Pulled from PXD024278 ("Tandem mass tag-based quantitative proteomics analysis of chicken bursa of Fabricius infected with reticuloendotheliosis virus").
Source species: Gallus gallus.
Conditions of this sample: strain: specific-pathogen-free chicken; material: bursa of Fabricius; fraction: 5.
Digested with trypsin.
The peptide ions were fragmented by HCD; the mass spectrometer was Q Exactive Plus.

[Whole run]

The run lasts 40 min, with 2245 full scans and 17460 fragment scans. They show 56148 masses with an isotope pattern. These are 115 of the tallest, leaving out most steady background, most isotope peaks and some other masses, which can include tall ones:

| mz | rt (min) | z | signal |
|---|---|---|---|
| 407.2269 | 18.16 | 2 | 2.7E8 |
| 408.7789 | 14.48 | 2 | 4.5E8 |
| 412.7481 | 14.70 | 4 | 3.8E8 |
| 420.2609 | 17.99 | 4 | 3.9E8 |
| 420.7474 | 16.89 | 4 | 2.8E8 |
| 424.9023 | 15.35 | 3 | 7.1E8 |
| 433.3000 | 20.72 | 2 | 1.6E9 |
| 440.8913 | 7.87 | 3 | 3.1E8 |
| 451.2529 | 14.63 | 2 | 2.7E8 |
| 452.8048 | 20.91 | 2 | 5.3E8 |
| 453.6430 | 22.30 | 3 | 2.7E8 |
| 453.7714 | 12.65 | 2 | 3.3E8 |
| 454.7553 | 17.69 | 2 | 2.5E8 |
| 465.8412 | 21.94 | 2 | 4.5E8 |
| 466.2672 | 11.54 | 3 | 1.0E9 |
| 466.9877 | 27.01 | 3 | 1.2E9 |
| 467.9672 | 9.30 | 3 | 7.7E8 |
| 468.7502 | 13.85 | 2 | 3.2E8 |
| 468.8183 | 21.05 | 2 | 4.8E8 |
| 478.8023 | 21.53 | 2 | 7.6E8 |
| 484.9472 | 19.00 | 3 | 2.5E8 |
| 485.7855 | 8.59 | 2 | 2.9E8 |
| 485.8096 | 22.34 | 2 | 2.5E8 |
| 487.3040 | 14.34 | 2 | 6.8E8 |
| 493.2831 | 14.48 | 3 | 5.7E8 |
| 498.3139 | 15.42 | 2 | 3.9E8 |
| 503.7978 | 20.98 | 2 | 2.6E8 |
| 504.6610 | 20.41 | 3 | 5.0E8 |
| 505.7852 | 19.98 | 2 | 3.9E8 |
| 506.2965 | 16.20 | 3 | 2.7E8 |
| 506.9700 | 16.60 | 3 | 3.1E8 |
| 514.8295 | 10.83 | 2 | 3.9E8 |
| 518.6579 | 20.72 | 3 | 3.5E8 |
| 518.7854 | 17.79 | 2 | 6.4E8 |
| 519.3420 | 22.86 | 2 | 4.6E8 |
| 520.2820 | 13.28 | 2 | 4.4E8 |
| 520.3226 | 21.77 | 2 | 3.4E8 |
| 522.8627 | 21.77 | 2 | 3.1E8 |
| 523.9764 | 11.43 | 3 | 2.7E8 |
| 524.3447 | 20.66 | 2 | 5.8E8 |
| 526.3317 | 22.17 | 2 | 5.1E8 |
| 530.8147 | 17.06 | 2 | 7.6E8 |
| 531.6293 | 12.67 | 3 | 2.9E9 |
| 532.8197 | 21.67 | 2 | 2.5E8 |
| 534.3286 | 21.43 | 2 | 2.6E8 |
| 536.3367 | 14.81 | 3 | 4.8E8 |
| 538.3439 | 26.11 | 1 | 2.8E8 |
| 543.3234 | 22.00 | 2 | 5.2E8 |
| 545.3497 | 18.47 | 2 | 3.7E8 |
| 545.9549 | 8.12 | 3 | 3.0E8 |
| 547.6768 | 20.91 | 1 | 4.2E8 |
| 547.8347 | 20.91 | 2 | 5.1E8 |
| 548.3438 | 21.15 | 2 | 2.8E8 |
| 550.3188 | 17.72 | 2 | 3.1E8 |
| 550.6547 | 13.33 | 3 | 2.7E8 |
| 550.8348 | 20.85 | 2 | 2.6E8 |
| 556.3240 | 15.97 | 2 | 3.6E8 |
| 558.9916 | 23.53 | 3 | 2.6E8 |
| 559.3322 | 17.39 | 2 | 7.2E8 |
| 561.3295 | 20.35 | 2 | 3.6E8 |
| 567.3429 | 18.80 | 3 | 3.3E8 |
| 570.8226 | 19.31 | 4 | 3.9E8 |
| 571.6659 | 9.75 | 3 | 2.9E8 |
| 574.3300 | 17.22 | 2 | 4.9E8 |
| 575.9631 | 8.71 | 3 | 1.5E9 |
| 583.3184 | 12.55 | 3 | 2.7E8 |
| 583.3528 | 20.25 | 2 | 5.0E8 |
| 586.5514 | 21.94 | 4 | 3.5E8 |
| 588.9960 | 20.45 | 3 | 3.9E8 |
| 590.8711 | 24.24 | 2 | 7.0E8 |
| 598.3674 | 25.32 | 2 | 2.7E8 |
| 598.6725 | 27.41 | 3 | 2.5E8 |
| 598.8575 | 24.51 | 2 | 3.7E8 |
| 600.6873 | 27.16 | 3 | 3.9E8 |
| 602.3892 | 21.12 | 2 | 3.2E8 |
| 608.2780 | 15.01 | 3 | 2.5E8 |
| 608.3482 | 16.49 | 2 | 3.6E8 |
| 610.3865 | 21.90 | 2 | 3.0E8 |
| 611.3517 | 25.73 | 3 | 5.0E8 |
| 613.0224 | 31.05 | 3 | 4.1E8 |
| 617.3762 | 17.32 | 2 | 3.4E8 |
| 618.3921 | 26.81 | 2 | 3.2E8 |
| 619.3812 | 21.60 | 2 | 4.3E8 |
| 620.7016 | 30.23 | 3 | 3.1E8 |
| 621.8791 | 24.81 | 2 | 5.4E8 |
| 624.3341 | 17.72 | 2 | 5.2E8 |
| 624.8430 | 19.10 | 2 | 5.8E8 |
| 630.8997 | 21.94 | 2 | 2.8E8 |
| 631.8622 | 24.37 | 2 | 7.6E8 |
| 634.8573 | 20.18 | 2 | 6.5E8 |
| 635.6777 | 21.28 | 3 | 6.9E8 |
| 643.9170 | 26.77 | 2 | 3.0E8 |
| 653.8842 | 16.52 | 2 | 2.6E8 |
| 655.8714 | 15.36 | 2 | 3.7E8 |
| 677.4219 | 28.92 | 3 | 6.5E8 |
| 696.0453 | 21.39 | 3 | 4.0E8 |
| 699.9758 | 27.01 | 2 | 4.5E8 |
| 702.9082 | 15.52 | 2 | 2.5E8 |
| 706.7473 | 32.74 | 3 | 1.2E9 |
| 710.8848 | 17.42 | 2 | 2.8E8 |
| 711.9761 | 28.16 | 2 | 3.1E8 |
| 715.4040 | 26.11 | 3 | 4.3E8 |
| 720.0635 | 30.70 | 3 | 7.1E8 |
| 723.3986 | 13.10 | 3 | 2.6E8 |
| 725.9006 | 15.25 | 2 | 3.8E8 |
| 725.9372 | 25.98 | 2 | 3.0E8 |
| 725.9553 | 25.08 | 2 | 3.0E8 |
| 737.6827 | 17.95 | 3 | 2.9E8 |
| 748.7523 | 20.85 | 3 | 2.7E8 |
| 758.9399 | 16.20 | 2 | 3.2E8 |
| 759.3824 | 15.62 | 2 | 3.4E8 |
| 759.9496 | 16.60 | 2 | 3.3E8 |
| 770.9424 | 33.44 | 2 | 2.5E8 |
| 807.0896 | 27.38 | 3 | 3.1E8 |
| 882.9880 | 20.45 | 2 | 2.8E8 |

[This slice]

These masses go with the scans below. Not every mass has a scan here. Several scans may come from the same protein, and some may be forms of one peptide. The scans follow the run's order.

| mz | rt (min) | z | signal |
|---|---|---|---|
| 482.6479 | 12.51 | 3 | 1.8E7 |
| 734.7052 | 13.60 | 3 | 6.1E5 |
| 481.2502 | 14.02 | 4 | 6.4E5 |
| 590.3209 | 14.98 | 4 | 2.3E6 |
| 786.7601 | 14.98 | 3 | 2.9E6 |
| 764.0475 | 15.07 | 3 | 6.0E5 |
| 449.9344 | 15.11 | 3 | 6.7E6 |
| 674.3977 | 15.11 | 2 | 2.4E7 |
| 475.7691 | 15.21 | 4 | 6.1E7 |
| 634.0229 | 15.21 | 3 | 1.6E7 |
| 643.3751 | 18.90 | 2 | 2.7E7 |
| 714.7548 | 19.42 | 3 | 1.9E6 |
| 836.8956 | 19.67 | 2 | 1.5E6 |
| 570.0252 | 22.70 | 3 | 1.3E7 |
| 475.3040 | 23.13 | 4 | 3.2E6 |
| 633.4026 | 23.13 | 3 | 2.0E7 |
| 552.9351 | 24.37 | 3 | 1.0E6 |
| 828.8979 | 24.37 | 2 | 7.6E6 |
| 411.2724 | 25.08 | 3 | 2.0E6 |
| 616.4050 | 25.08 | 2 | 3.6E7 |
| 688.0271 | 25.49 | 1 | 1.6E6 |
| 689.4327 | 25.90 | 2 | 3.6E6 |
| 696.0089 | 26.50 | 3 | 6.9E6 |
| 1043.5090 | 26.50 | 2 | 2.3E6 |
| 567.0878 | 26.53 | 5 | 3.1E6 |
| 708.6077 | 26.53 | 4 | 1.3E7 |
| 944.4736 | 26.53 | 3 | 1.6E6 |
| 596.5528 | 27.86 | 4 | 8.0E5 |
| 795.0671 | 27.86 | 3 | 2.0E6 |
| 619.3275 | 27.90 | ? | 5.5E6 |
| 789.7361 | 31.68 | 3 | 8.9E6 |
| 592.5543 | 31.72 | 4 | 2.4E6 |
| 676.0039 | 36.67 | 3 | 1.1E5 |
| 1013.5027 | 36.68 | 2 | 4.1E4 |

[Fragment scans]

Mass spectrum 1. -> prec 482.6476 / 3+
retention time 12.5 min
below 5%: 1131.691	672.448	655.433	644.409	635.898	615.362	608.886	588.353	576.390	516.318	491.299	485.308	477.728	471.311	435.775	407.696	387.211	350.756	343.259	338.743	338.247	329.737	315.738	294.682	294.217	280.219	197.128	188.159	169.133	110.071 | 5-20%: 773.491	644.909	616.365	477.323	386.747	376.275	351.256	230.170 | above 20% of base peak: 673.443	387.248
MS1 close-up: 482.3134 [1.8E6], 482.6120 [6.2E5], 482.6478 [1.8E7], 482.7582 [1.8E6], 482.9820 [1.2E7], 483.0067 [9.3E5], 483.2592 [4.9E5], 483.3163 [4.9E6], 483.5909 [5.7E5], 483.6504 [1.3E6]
Interpreted peaks: y1 +K(tmt) at 376.275, y2 +T at 477.323, y3 +V at 576.390, y4 +P at 673.443, b1(2+) +(tmt)-K(tmt) at 294.217, b2(2+) +A at 329.737, b3 +D at 773.491, b3(2+) at 387.248, b4(2+) +P at 435.775, b5(2+) +V at 485.308, y4-H2O at 655.433, internal PV-CO at 169.133, internal PV at 197.128, tag ion at 230.170
Possible identities:
1. (tmt)-K(tmt)ADPVTK(tmt) 99%

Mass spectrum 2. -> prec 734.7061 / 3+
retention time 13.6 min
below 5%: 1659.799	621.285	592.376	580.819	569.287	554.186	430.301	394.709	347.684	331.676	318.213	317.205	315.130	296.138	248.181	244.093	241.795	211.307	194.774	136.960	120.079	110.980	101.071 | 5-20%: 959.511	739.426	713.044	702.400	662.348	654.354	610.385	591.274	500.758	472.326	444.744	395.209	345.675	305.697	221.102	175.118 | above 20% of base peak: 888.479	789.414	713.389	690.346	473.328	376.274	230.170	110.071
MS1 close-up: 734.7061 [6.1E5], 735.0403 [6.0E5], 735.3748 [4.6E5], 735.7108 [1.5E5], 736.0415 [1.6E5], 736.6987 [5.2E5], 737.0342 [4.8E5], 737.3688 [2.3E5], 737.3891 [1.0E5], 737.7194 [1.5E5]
Interpreted peaks: y1 +K(tmt) at 376.274, y2 +P at 473.328, y3 +H at 610.385, y3(2+) at 305.697, y4 +E at 739.426, y6(2+) +C(cam)T at 500.758, b1 +(tmt)-S at 317.205, b3 +C(cam)N at 591.274, b4 +V at 690.346, b5 +V at 789.414, b6 +V at 888.479, b7 +A at 959.511, y3-H2O at 592.376, a4 at 662.348, internal QD at 244.093, internal AQD at 315.130, imm. Q at 101.071, imm. H at 110.071, tag ion at 230.170
Possible identities:
1. (tmt)-SC(cam)NVVVAQDC(cam)TEHPK(tmt) 99%

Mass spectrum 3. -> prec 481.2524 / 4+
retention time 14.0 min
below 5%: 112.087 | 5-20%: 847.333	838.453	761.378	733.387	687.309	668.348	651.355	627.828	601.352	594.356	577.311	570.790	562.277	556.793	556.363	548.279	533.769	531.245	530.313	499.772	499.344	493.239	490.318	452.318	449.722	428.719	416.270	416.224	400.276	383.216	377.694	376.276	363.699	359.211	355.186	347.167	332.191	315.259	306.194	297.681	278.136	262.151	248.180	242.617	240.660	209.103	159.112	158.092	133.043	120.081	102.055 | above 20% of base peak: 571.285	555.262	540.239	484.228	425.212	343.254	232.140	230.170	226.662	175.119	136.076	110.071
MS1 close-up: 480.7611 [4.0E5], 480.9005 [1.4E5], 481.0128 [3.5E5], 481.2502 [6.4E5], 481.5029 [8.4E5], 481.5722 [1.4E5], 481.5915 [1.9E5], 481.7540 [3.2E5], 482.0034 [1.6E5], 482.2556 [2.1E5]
Interpreted peaks: y1 +R at 175.119, y2 +G at 232.140, y3 +D at 347.167, y4 +H at 484.228, y4(2+) at 242.617, y5 +A at 555.262, y5(2+) at 278.136, y6 +L at 668.348, y8 +GL at 838.453, b2 +(tmt)-SV at 416.270, b3 +N at 530.313, b4 +A at 601.352, b5 +C(cam) at 761.378, b6(2+) +H at 449.722, b7(2+) +S at 493.239, b9(2+) +VG at 571.285, b10(2+) +L at 627.828, y1-NH3 at 158.092, b8-H2O(2+) at 533.769, b9-H2O(2+) at 562.277, a5 at 733.387, internal AH at 209.103, imm. H at 110.071, imm. R-NH3 at 112.087, imm. C(cam) at 133.043, tag ion at 230.170
Possible identities:
1. (tmt)-SVNAC(cam)HSVGLLAHDGR 99%

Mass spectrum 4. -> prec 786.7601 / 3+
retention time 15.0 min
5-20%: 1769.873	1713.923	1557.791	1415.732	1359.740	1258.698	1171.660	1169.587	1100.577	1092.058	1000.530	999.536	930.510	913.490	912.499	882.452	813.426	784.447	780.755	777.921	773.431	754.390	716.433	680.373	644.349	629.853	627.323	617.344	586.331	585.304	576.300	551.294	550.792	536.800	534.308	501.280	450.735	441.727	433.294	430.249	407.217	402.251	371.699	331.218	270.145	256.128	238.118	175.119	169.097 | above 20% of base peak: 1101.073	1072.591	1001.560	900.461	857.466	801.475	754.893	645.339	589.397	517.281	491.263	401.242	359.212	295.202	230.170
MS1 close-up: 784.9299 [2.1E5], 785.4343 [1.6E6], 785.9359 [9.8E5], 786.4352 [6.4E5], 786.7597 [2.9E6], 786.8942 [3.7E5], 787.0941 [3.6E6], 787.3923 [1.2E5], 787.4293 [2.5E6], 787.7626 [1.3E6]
Interpreted peaks: y1 +R at 175.119, y3 +GK(tmt) at 589.397, y3(2+) at 295.202, y5 +PD at 801.475, y5(2+) at 401.242, y7 +AE at 1001.560, y7(2+) at 501.280, y8 +A at 1072.591, y8(2+) at 536.800, y9 +V at 1171.660, y9(2+) at 586.331, y10 +S at 1258.698, y10(2+) at 629.853, y11 +T at 1359.740, y11(2+) at 680.373, y13(2+) +SV at 773.431, y15 +PA at 1713.923, y15(2+) at 857.466, y18(2+) +ASQ at 1000.530, b1 +(tmt)-E at 359.212, b2 +A at 430.249, b3 +S at 517.281, b4 +Q at 645.339, b6 +PA at 813.426, b7 +S at 900.461, b8 +V at 999.536, b9 +T at 1100.577, b14 at 1557.791, b16 +PD at 1769.873, y5-NH3 at 784.447, y6-NH3 at 913.490, b4-H2O at 627.323, b7-H2O at 882.452, b10-H2O at 1169.587, a1 at 331.218, a2 at 402.251, a4 at 617.344, parent-H2O(3+) at 780.755, internal PA at 169.097, internal PAS-H2O at 238.118, internal PAS at 256.128, tag ion at 230.170
Possible identities:
1. (tmt)-EASQPASVTSVAAEPDGK(tmt)R 99%

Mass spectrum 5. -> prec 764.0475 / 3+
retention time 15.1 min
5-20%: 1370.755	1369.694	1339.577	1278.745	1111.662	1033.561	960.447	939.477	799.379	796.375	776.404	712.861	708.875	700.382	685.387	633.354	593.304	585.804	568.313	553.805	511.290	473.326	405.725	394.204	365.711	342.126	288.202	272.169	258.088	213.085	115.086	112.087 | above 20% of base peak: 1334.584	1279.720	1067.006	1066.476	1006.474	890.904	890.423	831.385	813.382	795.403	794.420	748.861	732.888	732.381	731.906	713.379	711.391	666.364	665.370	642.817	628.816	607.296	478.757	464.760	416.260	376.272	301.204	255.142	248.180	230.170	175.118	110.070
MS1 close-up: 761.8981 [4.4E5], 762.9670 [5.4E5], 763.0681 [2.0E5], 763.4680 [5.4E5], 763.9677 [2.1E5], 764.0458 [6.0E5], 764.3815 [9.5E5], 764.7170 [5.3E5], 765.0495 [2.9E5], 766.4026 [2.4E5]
Interpreted peaks: y1 +R at 175.118, y2 +P at 272.169, y5 +PAA at 511.290, y6 +G at 568.313, y7 +P at 665.370, y8 +E at 794.420, y10 +PD at 1006.474, y13 +PC(cam)A at 1334.584, b1 +(tmt)-A at 301.204, b4(2+) +LC(cam)R at 365.711, b6(2+) +PE at 478.757, b8(2+) +PC(cam) at 607.296, b9(2+) +A at 642.817, b11(2+) +PD at 748.861, b12(2+) +E at 813.382, b14(2+) +PG at 890.423, y2-NH3 at 255.142, y8-H2O at 776.404, b4-NH3 at 713.379, b5-NH3(2+) at 405.725, b6-NH3 at 939.477, internal PDE at 342.126, internal PGPAA at 394.204, imm. R-NH3 at 112.087, tag ion at 230.170
Possible identities:
1. (tmt)-ALC(cam)RPEPC(cam)APDEPGPAAPR 99%

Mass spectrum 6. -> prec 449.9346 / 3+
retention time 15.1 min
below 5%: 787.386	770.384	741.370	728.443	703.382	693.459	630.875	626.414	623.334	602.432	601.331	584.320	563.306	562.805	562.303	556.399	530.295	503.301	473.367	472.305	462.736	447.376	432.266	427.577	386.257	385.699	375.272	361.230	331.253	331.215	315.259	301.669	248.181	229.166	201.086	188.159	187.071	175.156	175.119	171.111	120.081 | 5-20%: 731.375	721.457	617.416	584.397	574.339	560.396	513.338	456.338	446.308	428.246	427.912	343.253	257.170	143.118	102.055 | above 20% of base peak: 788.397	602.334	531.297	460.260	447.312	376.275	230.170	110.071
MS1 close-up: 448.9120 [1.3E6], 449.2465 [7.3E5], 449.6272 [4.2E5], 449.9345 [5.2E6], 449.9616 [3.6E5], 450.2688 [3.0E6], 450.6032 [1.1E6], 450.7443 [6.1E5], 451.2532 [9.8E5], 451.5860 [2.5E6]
Interpreted peaks: y1 +K(tmt) at 376.275, y2 +A at 447.312, y3 +I at 560.396, y4 +G at 617.416, b1 +(tmt)-T at 331.215, b2 +E at 460.260, b3 +A at 531.297, b4 +A at 602.334, b5 +E at 731.375, b6 +G at 788.397, y5-H2O at 728.443, b4-H2O at 584.320, b6-H2O at 770.384, a2 at 432.266, a3 at 503.301, a4 at 574.339, a5 at 703.382, internal GI-CO at 143.118, internal GI at 171.111, internal EG at 187.071, internal EA at 201.086, imm. E at 102.055, tag ion at 230.170
Possible identities:
1. (tmt)-TEAAEGIAK(tmt) 99%

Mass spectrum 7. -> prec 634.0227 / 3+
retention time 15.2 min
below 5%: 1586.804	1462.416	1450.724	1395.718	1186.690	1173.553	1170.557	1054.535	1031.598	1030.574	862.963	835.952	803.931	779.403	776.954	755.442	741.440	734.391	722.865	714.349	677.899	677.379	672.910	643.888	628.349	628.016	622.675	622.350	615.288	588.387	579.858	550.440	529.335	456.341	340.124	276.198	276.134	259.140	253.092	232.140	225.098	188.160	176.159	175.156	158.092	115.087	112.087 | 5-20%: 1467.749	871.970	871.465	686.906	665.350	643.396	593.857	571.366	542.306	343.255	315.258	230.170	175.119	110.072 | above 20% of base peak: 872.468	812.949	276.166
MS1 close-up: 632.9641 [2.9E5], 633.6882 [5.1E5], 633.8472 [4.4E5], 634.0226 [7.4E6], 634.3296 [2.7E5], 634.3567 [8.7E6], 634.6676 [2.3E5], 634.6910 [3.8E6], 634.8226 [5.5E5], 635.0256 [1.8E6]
Interpreted peaks: y1 +R at 175.119, y2 +T at 276.166, y5 +SHD at 615.288, y6 +V at 714.349, y9(2+) +K(tmt)EE at 665.350, y10(2+) +D at 722.865, y11(2+) +I at 779.403, b1 +(tmt)-L at 343.255, b2 +I at 456.341, b3 +D at 571.366, b5(2+) +K(tmt)E at 529.335, b6 +E at 1186.690, b6(2+) at 593.857, b7(2+) +V at 643.396, b8(2+) +S at 686.906, b9(2+) +H at 755.442, b10(2+) +D at 812.949, y1-NH3 at 158.092, y2-NH3 at 259.140, b8-H2O(2+) at 677.899, b10-H2O(2+) at 803.931, a1 at 315.258, parent-H2O(3+) at 628.016, parent-NH3(3+) at 628.349, internal SH at 225.098, internal HD at 253.092, internal SHD at 340.124, imm. H at 110.072, imm. R-NH3 at 112.087, tag ion at 230.170
Possible identities:
1. (tmt)-LIDK(tmt)EEVSHDTR 99%

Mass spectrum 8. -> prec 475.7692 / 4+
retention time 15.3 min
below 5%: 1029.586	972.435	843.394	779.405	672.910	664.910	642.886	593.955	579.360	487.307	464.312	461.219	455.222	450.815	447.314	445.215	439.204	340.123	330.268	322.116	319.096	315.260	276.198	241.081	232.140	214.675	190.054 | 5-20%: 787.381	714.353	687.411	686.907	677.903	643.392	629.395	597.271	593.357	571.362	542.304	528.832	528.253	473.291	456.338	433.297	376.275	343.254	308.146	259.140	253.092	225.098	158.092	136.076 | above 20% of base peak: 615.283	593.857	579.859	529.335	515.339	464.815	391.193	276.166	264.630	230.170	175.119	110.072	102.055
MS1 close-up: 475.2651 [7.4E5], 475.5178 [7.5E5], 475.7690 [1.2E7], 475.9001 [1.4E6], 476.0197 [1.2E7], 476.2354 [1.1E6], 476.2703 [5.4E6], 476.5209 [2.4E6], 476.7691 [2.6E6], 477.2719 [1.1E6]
The same neutral mass as scan 7, at another charge and at about the same time. Shared peaks include scan 7's b6(2+), b7(2+), b8(2+), y1, y2, y5, y6 and y11(2+).
Interpreted peaks: y1 +R at 175.119, y2 +T at 276.166, y3 +D at 391.193, y4 +H at 528.253, y4(2+) at 264.630, y5 +S at 615.283, y5(2+) at 308.146, y6 +V at 714.353, y7 +E at 843.394, y8 +E at 972.435, y11(2+) +IDK(tmt) at 779.405, b1 +(tmt)-L at 343.254, b2 +I at 456.338, b3 +D at 571.362, b4(2+) +K(tmt) at 464.815, b5(2+) +E at 529.335, b6(2+) +E at 593.857, b7(2+) +V at 643.392, b8(2+) +S at 686.907, b10(3+) +HD at 542.304, y1-NH3 at 158.092, y2-NH3 at 259.140, y5-H2O at 597.271, b8-H2O(2+) at 677.903, a1 at 315.260, internal SH at 225.098, internal HD at 253.092, internal SHD-H2O at 322.116, internal SHD at 340.123, internal DK(tmt) at 473.291, internal K(tmt)E at 487.307, imm. E at 102.055, imm. H at 110.072, tag ion at 230.170, b8(2+) isotope at 687.411
Possible identities:
1. (tmt)-LIDK(tmt)EEVSHDTR 99%

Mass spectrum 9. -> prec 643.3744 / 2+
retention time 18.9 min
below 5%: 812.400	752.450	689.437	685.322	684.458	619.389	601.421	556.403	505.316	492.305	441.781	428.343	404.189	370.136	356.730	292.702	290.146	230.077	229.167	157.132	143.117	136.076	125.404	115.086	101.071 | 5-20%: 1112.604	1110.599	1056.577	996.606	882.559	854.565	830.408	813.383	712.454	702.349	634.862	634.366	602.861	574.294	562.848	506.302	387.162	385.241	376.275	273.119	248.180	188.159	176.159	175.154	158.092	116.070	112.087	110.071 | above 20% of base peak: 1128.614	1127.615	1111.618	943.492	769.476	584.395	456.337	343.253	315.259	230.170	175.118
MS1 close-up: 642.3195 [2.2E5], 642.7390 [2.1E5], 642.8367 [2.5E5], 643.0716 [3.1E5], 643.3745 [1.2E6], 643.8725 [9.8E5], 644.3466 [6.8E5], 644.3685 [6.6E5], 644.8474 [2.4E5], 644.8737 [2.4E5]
Interpreted peaks: y1 +R at 175.118, y2 +D at 290.146, y3 +N at 404.189, y5 +GL at 574.294, y6 +Q at 702.349, y7 +Q at 830.408, y8 +L at 943.492, b1 +(tmt)-L at 343.253, b2 +L at 456.337, b3 +Q at 584.395, b4 +Q at 712.454, b5 +G at 769.476, b6 +L at 882.559, b7 +N at 996.606, b8 +D at 1111.618, y1-NH3 at 158.092, y2-NH3 at 273.119, y3-NH3 at 387.162, y6-NH3 at 685.322, y7-H2O at 812.400, y7-NH3 at 813.383, b5-NH3 at 752.450, a1 at 315.259, a2 at 428.343, a3 at 556.403, a4 at 684.458, a6 at 854.565, parent-H2O(2+) at 634.366, parent-NH3(2+) at 634.862, internal ND at 230.077, imm. Q at 101.071, imm. R-NH3 at 112.087, tag ion at 230.170
Possible identities:
1. (tmt)-LLQQGLNDR 99%

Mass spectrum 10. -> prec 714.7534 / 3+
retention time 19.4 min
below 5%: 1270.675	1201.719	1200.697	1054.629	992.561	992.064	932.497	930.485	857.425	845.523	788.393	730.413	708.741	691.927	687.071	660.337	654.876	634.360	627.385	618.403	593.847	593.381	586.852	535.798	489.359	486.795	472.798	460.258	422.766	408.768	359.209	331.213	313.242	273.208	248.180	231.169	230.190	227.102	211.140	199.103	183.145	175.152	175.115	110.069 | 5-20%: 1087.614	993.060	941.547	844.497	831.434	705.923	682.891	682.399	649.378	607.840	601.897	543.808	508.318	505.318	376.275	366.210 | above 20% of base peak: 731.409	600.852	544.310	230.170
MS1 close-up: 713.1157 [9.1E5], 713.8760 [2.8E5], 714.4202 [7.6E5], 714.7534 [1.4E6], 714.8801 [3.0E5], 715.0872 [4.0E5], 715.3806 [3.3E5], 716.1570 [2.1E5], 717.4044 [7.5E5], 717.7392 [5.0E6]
Interpreted peaks: y1 +K(tmt) at 376.275, y2 +E at 505.318, y3 +E at 634.360, y4 +P at 731.409, y4(2+) at 366.210, y5 +L at 844.497, y6 +P at 941.547, y7 +I at 1054.629, b1 +(tmt)-E at 359.209, b3(2+) +K(tmt)Q at 422.766, b4(2+) +Q at 486.795, b5 +D at 1087.614, b5(2+) at 544.310, b6 +I at 1200.697, b6(2+) at 600.852, b7(2+) +P at 649.378, b8(2+) +L at 705.923, b5-NH3(2+) at 535.798, parent-NH3(3+) at 708.741, internal PE at 227.102, tag ion at 230.170
Possible identities:
1. (tmt)-EK(tmt)QQDIPLPEEK(tmt) isolated at M+1 99%

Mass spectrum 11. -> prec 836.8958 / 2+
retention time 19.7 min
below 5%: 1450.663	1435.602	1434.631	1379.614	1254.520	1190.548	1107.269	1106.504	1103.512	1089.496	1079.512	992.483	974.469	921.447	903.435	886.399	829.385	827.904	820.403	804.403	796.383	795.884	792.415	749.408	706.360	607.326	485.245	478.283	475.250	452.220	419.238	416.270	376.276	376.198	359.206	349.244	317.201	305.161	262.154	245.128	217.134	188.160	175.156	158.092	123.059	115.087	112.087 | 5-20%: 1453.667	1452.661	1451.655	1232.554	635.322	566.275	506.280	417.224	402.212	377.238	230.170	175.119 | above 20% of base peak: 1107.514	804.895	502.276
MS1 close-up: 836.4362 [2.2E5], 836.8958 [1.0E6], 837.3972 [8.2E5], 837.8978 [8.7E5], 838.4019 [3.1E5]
Interpreted peaks: y1 +R at 175.119, y3 +PF at 419.238, y4 +M(ox) at 566.275, b1 +(tmt)-F at 377.238, b2 +E at 506.280, b3 +E at 635.322, b4 +A at 706.360, b5 +N at 820.403, b6 +T at 921.447, b7 +A at 992.483, b8 +D at 1107.514, y1-NH3 at 158.092, y2-NH3 at 305.161, y3-NH3 at 402.212, y4-CH4SO at 502.276, y10-CH4SO at 1103.512, y11-CH4SO at 1232.554, b6-H2O at 903.435, b7-H2O at 974.469, b8-H2O at 1089.496, b9-CH4SO at 1190.548, a1 at 349.244, a2 at 478.283, a3 at 607.326, a8 at 1079.512, parent-CH4SO(2+) at 804.895, imm. R-NH3 at 112.087, tag ion at 230.170
Possible identities:
1. (tmt)-FEEANTADM(ox)PFR 99%

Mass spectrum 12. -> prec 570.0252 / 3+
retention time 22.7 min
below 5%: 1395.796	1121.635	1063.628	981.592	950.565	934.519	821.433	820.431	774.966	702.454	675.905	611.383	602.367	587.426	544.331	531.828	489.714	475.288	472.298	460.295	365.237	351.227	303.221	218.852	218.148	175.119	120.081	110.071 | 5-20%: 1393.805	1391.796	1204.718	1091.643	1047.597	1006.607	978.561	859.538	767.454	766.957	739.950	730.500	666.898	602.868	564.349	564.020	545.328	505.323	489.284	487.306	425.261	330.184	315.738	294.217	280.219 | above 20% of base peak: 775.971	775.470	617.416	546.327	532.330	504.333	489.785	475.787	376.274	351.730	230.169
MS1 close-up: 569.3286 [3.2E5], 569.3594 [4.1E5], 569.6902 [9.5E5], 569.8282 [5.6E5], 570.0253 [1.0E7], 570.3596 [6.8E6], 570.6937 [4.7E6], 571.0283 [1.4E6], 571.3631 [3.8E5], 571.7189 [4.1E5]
Interpreted peaks: y1 +K(tmt) at 376.274, y2 +Q at 504.333, y3 +I at 617.416, y4 +I at 730.500, y5 +E at 859.538, y6 +F at 1006.607, y7 +D at 1121.635, b1 +(tmt)-K(tmt) at 587.426, b1(2+) at 294.217, b2 +D at 702.454, b2(2+) at 351.730, b3(2+) +F at 425.261, b4 +E at 978.561, b4(2+) at 489.785, b5 +I at 1091.643, b5(2+) at 546.327, b6(2+) +I at 602.868, b7(2+) +Q at 666.898, y2-NH3 at 487.306, a4 at 950.565, parent-H2O(3+) at 564.020, parent-NH3(3+) at 564.349, imm. F at 120.081, tag ion at 230.169
Possible identities:
1. (tmt)-K(tmt)DFEIIQK(tmt) 99%

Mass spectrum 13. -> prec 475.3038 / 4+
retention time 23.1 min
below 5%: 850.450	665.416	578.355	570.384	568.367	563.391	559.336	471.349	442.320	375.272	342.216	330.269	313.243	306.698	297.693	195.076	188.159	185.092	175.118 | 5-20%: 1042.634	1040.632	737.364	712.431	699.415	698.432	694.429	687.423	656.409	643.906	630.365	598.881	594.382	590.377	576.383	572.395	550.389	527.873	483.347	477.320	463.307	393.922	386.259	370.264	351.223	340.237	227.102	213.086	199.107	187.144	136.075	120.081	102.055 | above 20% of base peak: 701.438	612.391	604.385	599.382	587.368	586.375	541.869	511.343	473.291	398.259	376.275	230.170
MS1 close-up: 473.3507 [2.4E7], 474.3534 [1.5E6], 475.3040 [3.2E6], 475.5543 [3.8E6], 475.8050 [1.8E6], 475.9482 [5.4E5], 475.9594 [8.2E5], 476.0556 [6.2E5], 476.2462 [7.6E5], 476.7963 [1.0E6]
Interpreted peaks: y1 +K(tmt) at 376.275, y3 +EV at 604.385, y4 +P at 701.438, y4(2+) at 351.223, y6(2+) +K(tmt)D at 587.368, y7(2+) +L at 643.906, y8(2+) +T at 694.429, b2 +(tmt)-PA at 398.259, b3 +I at 511.343, b4 +T at 612.391, b6(2+) +LK(tmt) at 541.869, b7(2+) +D at 599.382, b9(2+) +PE at 712.431, y3-H2O at 586.375, y4-H2O(2+) at 342.216, y6-H2O(2+) at 578.355, b4-H2O at 594.382, b7-H2O(2+) at 590.377, a2 at 370.264, a3 at 483.347, internal DP-CO at 185.092, internal PE-CO at 199.107, internal DP at 213.086, internal PE at 227.102, internal LK(tmt) at 471.349, internal K(tmt)D at 473.291, internal TLK(tmt) at 572.395, internal TLK(tmt)D at 687.423, imm. E at 102.055, tag ion at 230.170
Possible identities:
1. (tmt)-PAITLK(tmt)DPEVK(tmt) 99%

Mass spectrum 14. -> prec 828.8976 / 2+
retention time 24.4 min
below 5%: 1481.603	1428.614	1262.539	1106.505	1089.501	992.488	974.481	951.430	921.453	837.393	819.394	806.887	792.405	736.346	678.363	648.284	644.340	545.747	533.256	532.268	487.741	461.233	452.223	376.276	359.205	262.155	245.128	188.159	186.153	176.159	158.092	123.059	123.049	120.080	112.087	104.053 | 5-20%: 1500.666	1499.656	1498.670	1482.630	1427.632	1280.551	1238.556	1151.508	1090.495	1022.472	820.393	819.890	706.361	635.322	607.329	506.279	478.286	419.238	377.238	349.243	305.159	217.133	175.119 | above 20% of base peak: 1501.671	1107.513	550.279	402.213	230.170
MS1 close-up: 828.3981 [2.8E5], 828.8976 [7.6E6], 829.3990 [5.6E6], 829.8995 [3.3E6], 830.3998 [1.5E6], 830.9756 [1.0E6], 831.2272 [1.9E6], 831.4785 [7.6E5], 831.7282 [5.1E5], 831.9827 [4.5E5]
Compared with scan 11, this peptide measures about 16.00 Da lighter. Recurring here: that scan's b3, b4, b5, b6, b7, b8, y1 and y3. Moved by the same mass: scan 11's y4 to 550.279.
Interpreted peaks: y1 +R at 175.119, y3 +PF at 419.238, y4 +M at 550.279, y6 +AD at 736.346, y7 +T at 837.393, y8 +N at 951.430, y9 +A at 1022.472, y10 +E at 1151.508, y11 +E at 1280.551, b1 +(tmt)-F at 377.238, b2 +E at 506.279, b3 +E at 635.322, b4 +A at 706.361, b5 +N at 820.393, b6 +T at 921.453, b7 +A at 992.488, b8 +D at 1107.513, b9 +M at 1238.556, y1-NH3 at 158.092, y2-NH3 at 305.159, y3-NH3 at 402.213, y4-H2O at 532.268, y4-NH3 at 533.256, y5-NH3 at 648.284, y11-H2O at 1262.539, b7-H2O at 974.481, b8-H2O at 1089.501, b8-NH3 at 1090.495, a1 at 349.243, a2 at 478.286, a3 at 607.329, a4 at 678.363, a5 at 792.405, parent-H2O(2+) at 819.890, internal PF-CO at 217.133, internal PF at 245.128, imm. M at 104.053, imm. R-NH3 at 112.087, imm. F at 120.080, tag ion at 230.170
Possible identities:
1. (tmt)-FEEANTADMPFR 99%

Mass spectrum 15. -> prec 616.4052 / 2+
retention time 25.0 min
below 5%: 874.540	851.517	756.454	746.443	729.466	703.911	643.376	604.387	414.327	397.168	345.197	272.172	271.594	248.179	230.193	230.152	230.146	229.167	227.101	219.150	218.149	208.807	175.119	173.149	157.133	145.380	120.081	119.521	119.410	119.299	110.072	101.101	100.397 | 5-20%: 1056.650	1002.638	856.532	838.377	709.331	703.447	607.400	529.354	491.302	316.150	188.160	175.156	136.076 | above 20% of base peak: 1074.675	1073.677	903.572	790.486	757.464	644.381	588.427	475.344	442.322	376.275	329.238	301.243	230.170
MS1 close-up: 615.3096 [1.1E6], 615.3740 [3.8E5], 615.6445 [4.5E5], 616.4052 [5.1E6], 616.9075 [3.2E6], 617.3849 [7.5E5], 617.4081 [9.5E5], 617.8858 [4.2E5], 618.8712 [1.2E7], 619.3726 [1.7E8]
Interpreted peaks: y1 +K(tmt) at 376.275, y2 +V at 475.344, y3 +I at 588.427, y5 +SD at 790.486, y6 +I at 903.572, b1 +(tmt)-V at 329.238, b2 +I at 442.322, b3 +S at 529.354, b4 +D at 644.381, b5 +I at 757.464, b6 +V at 856.532, a1 at 301.243, a2 at 414.327, a5 at 729.466, parent-H2O(2+) at 607.400, internal ISD at 316.150, tag ion at 230.170
Possible identities:
1. (tmt)-VISDIVK(tmt) 99%

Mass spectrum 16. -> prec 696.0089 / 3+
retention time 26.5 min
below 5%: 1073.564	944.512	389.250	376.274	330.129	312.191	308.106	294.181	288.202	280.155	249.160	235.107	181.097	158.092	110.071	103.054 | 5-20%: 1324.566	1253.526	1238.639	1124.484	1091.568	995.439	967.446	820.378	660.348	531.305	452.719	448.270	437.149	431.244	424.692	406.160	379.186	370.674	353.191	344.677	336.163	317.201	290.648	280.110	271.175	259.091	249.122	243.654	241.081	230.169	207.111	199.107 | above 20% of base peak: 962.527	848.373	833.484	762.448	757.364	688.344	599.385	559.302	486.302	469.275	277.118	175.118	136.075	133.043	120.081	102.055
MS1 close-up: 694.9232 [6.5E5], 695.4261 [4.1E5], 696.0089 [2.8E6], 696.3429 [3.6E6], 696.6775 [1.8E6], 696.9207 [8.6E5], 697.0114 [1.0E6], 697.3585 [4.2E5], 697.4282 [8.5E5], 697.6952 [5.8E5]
Interpreted peaks: y1 +R at 175.118, y2 +L at 288.202, y3 +T at 389.250, y4 +P at 486.302, y4(2+) at 243.654, y5 +L at 599.385, y6 +Y at 762.448, y7 +A at 833.484, y8 +E at 962.527, y9 +E at 1091.568, y10 +F at 1238.639, b1 +(tmt)-S at 317.201, b2 +N at 431.244, b3 +Q at 559.302, b4 +E at 688.344, b5 +C(cam) at 848.373, b6 +F at 995.439, b7 +E at 1124.484, b8 +E at 1253.526, b9 +A at 1324.566, y1-NH3 at 158.092, y2-NH3 at 271.175, y4-NH3 at 469.275, y8-H2O at 944.512, y9-H2O at 1073.564, a3 at 531.305, a4 at 660.348, a5 at 820.378, a6 at 967.446, internal PT-H2O at 181.097, internal PT at 199.107, internal AY-CO at 207.111, internal AY at 235.107, internal EE-H2O at 241.081, internal FE-CO at 249.122, internal EE at 259.091, internal FE at 277.118, internal C(cam)F-CO at 280.110, internal LPT-H2O at 294.181, internal C(cam)F at 308.106, internal LPT at 312.191, internal EEA at 330.129, internal FEE at 406.160, internal EC(cam)F at 437.149, imm. E at 102.055, imm. F at 120.081, imm. C(cam) at 133.043, imm. Y at 136.075, tag ion at 230.169
Possible identities:
1. (tmt)-SNQEC(cam)FEEAYLPTLR 99%

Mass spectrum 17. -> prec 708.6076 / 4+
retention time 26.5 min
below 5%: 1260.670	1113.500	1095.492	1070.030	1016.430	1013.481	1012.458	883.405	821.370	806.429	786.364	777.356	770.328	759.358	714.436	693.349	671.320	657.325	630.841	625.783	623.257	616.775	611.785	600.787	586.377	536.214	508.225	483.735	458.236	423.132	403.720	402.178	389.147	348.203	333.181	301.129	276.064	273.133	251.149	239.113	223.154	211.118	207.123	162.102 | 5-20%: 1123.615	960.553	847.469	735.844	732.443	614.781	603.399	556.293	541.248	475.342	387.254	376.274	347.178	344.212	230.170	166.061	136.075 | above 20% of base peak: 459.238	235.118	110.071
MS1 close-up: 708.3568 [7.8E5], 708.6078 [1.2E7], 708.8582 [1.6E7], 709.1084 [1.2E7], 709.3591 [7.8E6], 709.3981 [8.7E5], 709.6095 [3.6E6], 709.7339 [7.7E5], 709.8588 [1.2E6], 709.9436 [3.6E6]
Interpreted peaks: y1 +K(tmt) at 376.274, y2 +V at 475.342, y3 +Q at 603.399, y4 +E at 732.443, y5 +D at 847.469, y6 +L at 960.553, y7 +Y at 1123.615, y8 +H at 1260.670, y8(2+) at 630.841, y14(2+) at 1013.481, y15(2+) +L at 1070.030, b1 +(tmt)-N at 344.212, b2 +D at 459.238, b3 +P at 556.293, b4 +H at 693.349, b4(2+) at 347.178, b5 +L at 806.429, b5(2+) at 403.720, b6(2+) +C(cam) at 483.735, b7(2+) +D at 541.248, b8(2+) +F at 614.781, b9(2+) +I at 671.320, b10(2+) +E at 735.844, b11(2+) +T at 786.364, y3-NH3 at 586.377, y4-H2O at 714.436, b11-H2O(2+) at 777.356, internal PH-CO at 207.123, internal TH-CO at 211.118, internal HL-CO at 223.154, internal PH at 235.118, internal TH at 239.113, internal HL at 251.149, internal HY-CO at 273.133, internal C(cam)D at 276.064, internal HY at 301.129, internal PHL at 348.203, internal LC(cam)D at 389.147, internal THY at 402.178, internal C(cam)DF at 423.132, internal LC(cam)DF at 536.214, internal PHLC(cam)D at 623.257, internal PHLC(cam)DF at 770.328, imm. H at 110.071, imm. Y at 136.075, tag ion at 230.170
Possible identities:
1. (tmt)-NDPHLC(cam)DFIETHYLDEQVK(tmt) 99%

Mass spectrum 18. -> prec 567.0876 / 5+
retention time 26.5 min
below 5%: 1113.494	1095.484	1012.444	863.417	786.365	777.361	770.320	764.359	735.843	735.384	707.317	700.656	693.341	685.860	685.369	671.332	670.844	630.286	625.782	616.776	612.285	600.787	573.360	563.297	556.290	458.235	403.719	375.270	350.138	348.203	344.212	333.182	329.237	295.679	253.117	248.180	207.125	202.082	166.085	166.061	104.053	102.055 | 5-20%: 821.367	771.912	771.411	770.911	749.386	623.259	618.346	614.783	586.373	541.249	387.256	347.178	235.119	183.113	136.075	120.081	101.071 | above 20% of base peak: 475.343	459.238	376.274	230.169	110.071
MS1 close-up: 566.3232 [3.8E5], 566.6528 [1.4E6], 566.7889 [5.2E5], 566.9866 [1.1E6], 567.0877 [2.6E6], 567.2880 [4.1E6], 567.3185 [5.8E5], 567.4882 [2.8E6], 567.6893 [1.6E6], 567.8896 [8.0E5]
Same neutral mass as scan 17, in a different charge state and at about the same time. Recurring here: that scan's b5(2+), b7(2+), b8(2+), b9(2+), b10(2+), b11(2+), y1 and y2.
Interpreted peaks: y1 +K(tmt) at 376.274, y2 +V at 475.343, b1 +(tmt)-N at 344.212, b2 +D at 459.238, b3 +P at 556.290, b4 +H at 693.341, b4(2+) at 347.178, b5(2+) +L at 403.719, b7(2+) +C(cam)D at 541.249, b8(2+) +F at 614.783, b9(2+) +I at 671.332, b10(2+) +E at 735.843, b11(2+) +T at 786.365, b15(3+) at 700.656, y3-NH3 at 586.373, b11-H2O(2+) at 777.361, internal PH-CO at 207.125, internal PH at 235.119, internal PHL at 348.203, internal PHLC(cam)D at 623.259, internal PHLC(cam)DF at 770.320, imm. Q at 101.071, imm. E at 102.055, imm. H at 110.071, imm. F at 120.081, imm. Y at 136.075, tag ion at 230.169
Possible identities:
1. (tmt)-NDPHLC(cam)DFIETHYLDEQVK(tmt) 99%

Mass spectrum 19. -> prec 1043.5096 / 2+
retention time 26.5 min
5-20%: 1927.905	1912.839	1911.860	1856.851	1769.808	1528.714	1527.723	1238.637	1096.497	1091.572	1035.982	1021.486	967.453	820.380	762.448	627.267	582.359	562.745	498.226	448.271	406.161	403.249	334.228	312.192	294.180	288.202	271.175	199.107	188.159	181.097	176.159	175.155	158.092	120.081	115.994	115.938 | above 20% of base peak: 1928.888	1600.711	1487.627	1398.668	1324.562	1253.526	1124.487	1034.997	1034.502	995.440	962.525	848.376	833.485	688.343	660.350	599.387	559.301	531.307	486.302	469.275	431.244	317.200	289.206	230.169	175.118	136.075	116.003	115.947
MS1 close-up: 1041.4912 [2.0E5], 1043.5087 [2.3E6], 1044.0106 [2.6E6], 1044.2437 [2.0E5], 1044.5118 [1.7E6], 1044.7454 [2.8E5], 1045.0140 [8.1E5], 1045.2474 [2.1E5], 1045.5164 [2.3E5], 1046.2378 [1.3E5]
Same neutral mass as scan 16, in a different charge state and at about the same time. Shared peaks include that scan's y2, y4, y5, y6, y7, y8, y9 and y10.
Interpreted peaks: y1 +R at 175.118, y2 +L at 288.202, y4 +PT at 486.302, y5 +L at 599.387, y6 +Y at 762.448, y7 +A at 833.485, y8 +E at 962.525, y9 +E at 1091.572, y10 +F at 1238.637, y11 +C(cam) at 1398.668, y12 +E at 1527.723, y14 +NQ at 1769.808, b1 +(tmt)-S at 317.200, b2 +N at 431.244, b3 +Q at 559.301, b4 +E at 688.343, b5 +C(cam) at 848.376, b6 +F at 995.440, b7 +E at 1124.487, b8 +E at 1253.526, b9 +A at 1324.562, b10 +Y at 1487.627, b11 +L at 1600.711, y1-NH3 at 158.092, y2-NH3 at 271.175, y4-NH3 at 469.275, y5-NH3 at 582.359, a1 at 289.206, a2 at 403.249, a3 at 531.307, a4 at 660.350, a5 at 820.380, a6 at 967.453, parent-H2O(2+) at 1034.502, parent-NH3(2+) at 1034.997, internal PT-H2O at 181.097, internal PT at 199.107, internal LPT-H2O at 294.180, internal LPT at 312.192, internal FEE at 406.161, imm. F at 120.081, imm. Y at 136.075, tag ion at 230.169, y12 isotope at 1528.714
Possible identities:
1. (tmt)-SNQEC(cam)FEEAYLPTLR 99%

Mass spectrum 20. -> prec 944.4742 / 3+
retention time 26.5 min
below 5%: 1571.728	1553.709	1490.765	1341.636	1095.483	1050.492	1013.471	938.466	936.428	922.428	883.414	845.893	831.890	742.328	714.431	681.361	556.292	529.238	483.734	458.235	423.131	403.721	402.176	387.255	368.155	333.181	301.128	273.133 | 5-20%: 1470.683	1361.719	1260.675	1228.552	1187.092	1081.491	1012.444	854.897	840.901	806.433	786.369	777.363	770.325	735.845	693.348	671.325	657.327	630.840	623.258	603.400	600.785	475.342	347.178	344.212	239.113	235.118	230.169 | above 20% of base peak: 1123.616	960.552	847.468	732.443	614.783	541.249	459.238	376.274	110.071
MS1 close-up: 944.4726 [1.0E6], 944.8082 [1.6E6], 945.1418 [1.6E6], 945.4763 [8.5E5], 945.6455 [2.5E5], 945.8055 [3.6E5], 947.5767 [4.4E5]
Same neutral mass as scan 17, in a different charge state and at about the same time. Shared peaks include that scan's y2, y3, y4, y5, y6, y7, y8 and y8(2+).
Interpreted peaks: y1 +K(tmt) at 376.274, y2 +V at 475.342, y3 +Q at 603.400, y4 +E at 732.443, y5 +D at 847.468, y6 +L at 960.552, y7 +Y at 1123.616, y8 +H at 1260.675, y8(2+) at 630.840, y9 +T at 1361.719, y9(2+) at 681.361, y10 +E at 1490.765, y17(2+) at 1187.092, b1 +(tmt)-N at 344.212, b2 +D at 459.238, b3 +P at 556.292, b4 +H at 693.348, b4(2+) at 347.178, b5 +L at 806.433, b5(2+) at 403.721, b6(2+) +C(cam) at 483.734, b7 +D at 1081.491, b7(2+) at 541.249, b8 +F at 1228.552, b8(2+) at 614.783, b9 +I at 1341.636, b9(2+) at 671.325, b10 +E at 1470.683, b10(2+) at 735.845, b11 +T at 1571.728, b11(2+) at 786.369, b12(2+) +H at 854.897, b13(2+) +Y at 936.428, b15(2+) +LD at 1050.492, y4-H2O at 714.431, b11-H2O at 1553.709, b11-H2O(2+) at 777.363, b12-H2O(2+) at 845.893, parent-H2O(3+) at 938.466, internal PH at 235.118, internal TH at 239.113, internal HY-CO at 273.133, internal HY at 301.128, internal ETH at 368.155, internal THY at 402.176, internal C(cam)DF at 423.131, internal HYLD at 529.238, internal PHLC(cam)D at 623.258, internal PHLC(cam)DF at 770.325, imm. H at 110.071, tag ion at 230.169
Possible identities:
1. (tmt)-NDPHLC(cam)DFIETHYLDEQVK(tmt) 99%

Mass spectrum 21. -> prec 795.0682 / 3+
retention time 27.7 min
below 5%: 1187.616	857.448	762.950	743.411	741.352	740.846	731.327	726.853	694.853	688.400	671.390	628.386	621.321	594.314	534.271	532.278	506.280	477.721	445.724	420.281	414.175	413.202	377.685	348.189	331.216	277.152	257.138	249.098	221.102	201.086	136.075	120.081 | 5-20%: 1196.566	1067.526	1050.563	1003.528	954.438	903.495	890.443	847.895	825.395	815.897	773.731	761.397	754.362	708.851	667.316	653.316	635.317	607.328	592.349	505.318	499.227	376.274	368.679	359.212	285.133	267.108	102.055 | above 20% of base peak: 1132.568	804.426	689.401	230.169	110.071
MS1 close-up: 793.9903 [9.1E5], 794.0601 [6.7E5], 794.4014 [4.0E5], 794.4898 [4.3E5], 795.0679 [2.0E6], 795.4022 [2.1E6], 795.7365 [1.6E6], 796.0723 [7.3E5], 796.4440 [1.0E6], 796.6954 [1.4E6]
Interpreted peaks: y1 +K(tmt) at 376.274, y2 +E at 505.318, y3 +S at 592.349, y4 +P at 689.401, y5 +D at 804.426, y6 +V at 903.495, y7 +F at 1050.563, y8 +H at 1187.616, y8(2+) at 594.314, b1 +(tmt)-E at 359.212, b2 +F at 506.280, b3 +T at 607.328, b4 +M(ox) at 754.362, b5 +A at 825.395, b6 +E at 954.438, b7 +I at 1067.526, b8 +E at 1196.566, b9(2+) +H at 667.316, b10(2+) +F at 740.846, b12(2+) +VD at 847.895, y4-H2O at 671.390, b5-CH4SO at 761.397, b6-CH4SO at 890.443, b7-CH4SO at 1003.528, b8-CH4SO at 1132.568, a1 at 331.216, parent-CH4SO(3+) at 773.731, internal AE at 201.086, internal EH-H2O at 249.098, internal HF-CO at 257.138, internal EH at 267.108, internal HF at 285.133, internal EHF at 414.175, internal HFVD at 499.227, imm. E at 102.055, imm. H at 110.071, imm. F at 120.081, tag ion at 230.169, b10(2+) isotope at 741.352
Possible identities:
1. (tmt)-EFTM(ox)AEIEHFVDPSEK(tmt) 99%

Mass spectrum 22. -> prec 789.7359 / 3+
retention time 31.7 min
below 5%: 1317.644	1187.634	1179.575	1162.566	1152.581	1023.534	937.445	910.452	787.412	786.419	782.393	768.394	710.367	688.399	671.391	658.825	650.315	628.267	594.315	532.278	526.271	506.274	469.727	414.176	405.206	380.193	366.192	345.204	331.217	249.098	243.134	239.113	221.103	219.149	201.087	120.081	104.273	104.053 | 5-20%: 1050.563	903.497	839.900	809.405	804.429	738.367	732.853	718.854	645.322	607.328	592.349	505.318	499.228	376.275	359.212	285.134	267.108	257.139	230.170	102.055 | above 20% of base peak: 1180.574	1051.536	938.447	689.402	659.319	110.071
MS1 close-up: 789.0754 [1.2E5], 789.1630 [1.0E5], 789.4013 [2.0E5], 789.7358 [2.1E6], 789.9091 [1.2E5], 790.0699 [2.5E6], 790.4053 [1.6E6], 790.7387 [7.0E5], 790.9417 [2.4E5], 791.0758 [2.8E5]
Compared with scan 21, the neutral mass is about 16.00 Da lighter. Recurring here: that scan's y2, y3, y4, y5, y6, y7, y8 and y8(2+). Moved by the same mass: that scan's b4 to 738.367, b5 to 809.405, b6 to 938.447, b7 to 1051.536, b8 to 1180.574.
Interpreted peaks: y1 +K(tmt) at 376.275, y2 +E at 505.318, y3 +S at 592.349, y4 +P at 689.402, y4(2+) at 345.204, y5 +D at 804.429, y6 +V at 903.497, y7 +F at 1050.563, y8 +H at 1187.634, y8(2+) at 594.315, b1 +(tmt)-E at 359.212, b3 +FT at 607.328, b4 +M at 738.367, b5 +A at 809.405, b6 +E at 938.447, b7 +I at 1051.536, b8 +E at 1180.574, b9(2+) +H at 659.319, b10(2+) +F at 732.853, b11(2+) +V at 782.393, b12(2+) +D at 839.900, y4-H2O at 671.391, y5-H2O at 786.419, b8-H2O at 1162.566, b9-H2O(2+) at 650.315, a1 at 331.217, a6 at 910.452, a7 at 1023.534, a8 at 1152.581, internal AE at 201.087, internal EH-CO at 239.113, internal EI at 243.134, internal EH-H2O at 249.098, internal HF-CO at 257.139, internal EH at 267.108, internal HF at 285.134, internal IEH at 380.193, internal EHF at 414.176, internal HFVD at 499.228, imm. E at 102.055, imm. M at 104.053, imm. H at 110.071, imm. F at 120.081, tag ion at 230.170
Possible identities:
1. (tmt)-EFTMAEIEHFVDPSEK(tmt) 99%

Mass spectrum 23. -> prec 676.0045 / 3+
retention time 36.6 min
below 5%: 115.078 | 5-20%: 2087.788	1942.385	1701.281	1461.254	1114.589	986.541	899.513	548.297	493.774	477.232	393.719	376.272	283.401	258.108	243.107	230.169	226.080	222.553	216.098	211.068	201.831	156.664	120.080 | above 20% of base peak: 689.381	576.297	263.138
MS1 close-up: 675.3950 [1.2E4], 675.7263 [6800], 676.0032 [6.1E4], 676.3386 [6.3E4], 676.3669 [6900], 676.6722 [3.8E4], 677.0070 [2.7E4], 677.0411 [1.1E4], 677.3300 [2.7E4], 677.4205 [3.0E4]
Interpreted peaks: y2 +PF at 263.138, b2 +(tmt)-C(cam)S at 477.232, b3 +V at 576.297, b4 +L at 689.381, b6 +PL at 899.513, b7 +S at 986.541, b8 +Q at 1114.589, a3 at 548.297, internal SQ at 216.098, internal QN at 243.107, internal QE at 258.108, imm. F at 120.080, tag ion at 230.169
Possible identities:
1. (tmt)-C(cam)SVLPLSQNQEFMPF 90%

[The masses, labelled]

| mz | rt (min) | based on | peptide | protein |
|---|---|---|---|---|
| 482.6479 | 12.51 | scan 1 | (tmt)-K(tmt)ADPVTK(tmt) | A4GALT |
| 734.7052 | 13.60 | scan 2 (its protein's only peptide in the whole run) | (tmt)-SC(cam)NVVVAQDC(cam)TEHPK(tmt) | VTG1 (rests on one peptide) |
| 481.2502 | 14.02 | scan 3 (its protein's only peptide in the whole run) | (tmt)-SVNAC(cam)HSVGLLAHDGR | COA7 (rests on one peptide) |
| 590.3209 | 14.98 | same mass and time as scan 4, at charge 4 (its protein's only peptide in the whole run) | (tmt)-EASQPASVTSVAAEPDGK(tmt)R | PKP2 (rests on one peptide) |
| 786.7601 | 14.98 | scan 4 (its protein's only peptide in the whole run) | (tmt)-EASQPASVTSVAAEPDGK(tmt)R | PKP2 (rests on one peptide) |
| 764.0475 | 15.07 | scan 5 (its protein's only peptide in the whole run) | (tmt)-ALC(cam)RPEPC(cam)APDEPGPAAPR | SHB (rests on one peptide) |
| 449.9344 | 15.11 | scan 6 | (tmt)-TEAAEGIAK(tmt) | NCAPG |
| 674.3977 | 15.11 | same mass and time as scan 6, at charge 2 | (tmt)-TEAAEGIAK(tmt) | NCAPG |
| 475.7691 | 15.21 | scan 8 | (tmt)-LIDK(tmt)EEVSHDTR | A4GALT |
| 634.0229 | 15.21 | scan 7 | (tmt)-LIDK(tmt)EEVSHDTR | A4GALT |
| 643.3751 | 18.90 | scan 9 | (tmt)-LLQQGLNDR | NCAPG |
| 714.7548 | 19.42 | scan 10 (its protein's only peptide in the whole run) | (tmt)-EK(tmt)QQDIPLPEEK(tmt) isolated at M+1 | PKP2 (rests on one peptide) |
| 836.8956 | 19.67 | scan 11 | (tmt)-FEEANTADM(ox)PFR | SERPINB1 |
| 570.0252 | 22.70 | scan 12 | (tmt)-K(tmt)DFEIIQK(tmt) | TFRC |
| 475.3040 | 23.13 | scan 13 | (tmt)-PAITLK(tmt)DPEVK(tmt) | A4GALT |
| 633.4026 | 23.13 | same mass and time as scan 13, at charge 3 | (tmt)-PAITLK(tmt)DPEVK(tmt) | A4GALT |
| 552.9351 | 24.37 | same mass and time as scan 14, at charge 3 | (tmt)-FEEANTADMPFR | SERPINB1 |
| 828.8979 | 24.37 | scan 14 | (tmt)-FEEANTADMPFR | SERPINB1 |
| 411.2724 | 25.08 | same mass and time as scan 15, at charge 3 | (tmt)-VISDIVK(tmt) | TFRC |
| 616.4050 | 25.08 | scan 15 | (tmt)-VISDIVK(tmt) | TFRC |
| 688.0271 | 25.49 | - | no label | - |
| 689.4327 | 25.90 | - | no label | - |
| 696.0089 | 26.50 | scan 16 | (tmt)-SNQEC(cam)FEEAYLPTLR | NCAPG |
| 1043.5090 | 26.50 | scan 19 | (tmt)-SNQEC(cam)FEEAYLPTLR | NCAPG |
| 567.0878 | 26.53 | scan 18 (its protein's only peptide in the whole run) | (tmt)-NDPHLC(cam)DFIETHYLDEQVK(tmt) | FTH (rests on one peptide) |
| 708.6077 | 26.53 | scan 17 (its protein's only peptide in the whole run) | (tmt)-NDPHLC(cam)DFIETHYLDEQVK(tmt) | FTH (rests on one peptide) |
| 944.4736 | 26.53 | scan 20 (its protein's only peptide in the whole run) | (tmt)-NDPHLC(cam)DFIETHYLDEQVK(tmt) | FTH (rests on one peptide) |
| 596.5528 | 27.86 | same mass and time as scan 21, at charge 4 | (tmt)-EFTM(ox)AEIEHFVDPSEK(tmt) | Glycine--tRNA ligase (A0A8V1AAU9) |
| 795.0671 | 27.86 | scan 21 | (tmt)-EFTM(ox)AEIEHFVDPSEK(tmt) | Glycine--tRNA ligase (A0A8V1AAU9) |
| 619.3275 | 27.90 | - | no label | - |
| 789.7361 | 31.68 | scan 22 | (tmt)-EFTMAEIEHFVDPSEK(tmt) | Glycine--tRNA ligase (A0A8V1AAU9) |
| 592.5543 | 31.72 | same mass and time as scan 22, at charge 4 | (tmt)-EFTMAEIEHFVDPSEK(tmt) | Glycine--tRNA ligase (A0A8V1AAU9) |
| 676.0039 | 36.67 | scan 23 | (tmt)-C(cam)SVLPLSQNQEFMPF | Glycine--tRNA ligase (A0A8V1AAU9) |
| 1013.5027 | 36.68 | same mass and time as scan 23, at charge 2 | (tmt)-C(cam)SVLPLSQNQEFMPF | Glycine--tRNA ligase (A0A8V1AAU9) |

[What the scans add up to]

- Scans 1, 7, 8 and 13: 3 peptides of NADH-cytochrome b5 reductase 3 (A4GALT, A0A8V0YHD4). These scans cover residues 138-148, 153-164 and 270-276 of its 407 residues.
- Scans 4 and 10: 2 peptides of Plakophilin-2 (PKP2, A0A8V0Y9L5). These scans cover residues 291-309 and 606-617 of its 830 residues.
- Scans 6, 9, 16 and 19: 3 peptides of Non-SMC condensin I complex subunit G (NCAPG, A0A1D5PE93). These scans cover residues 251-259, 715-723 and 771-785 of its 1038 residues.
- Scans 12 and 15: 2 peptides of Transferrin receptor protein 1 (TFRC, Q90997). These scans cover residues 248-255 and 445-451 of its 776 residues.
- Scans 21, 22 and 23: 2 peptides of Glycine--tRNA ligase (A0A8V1AAU9). These scans cover residues 331-346 and 610-624 of its 733 residues.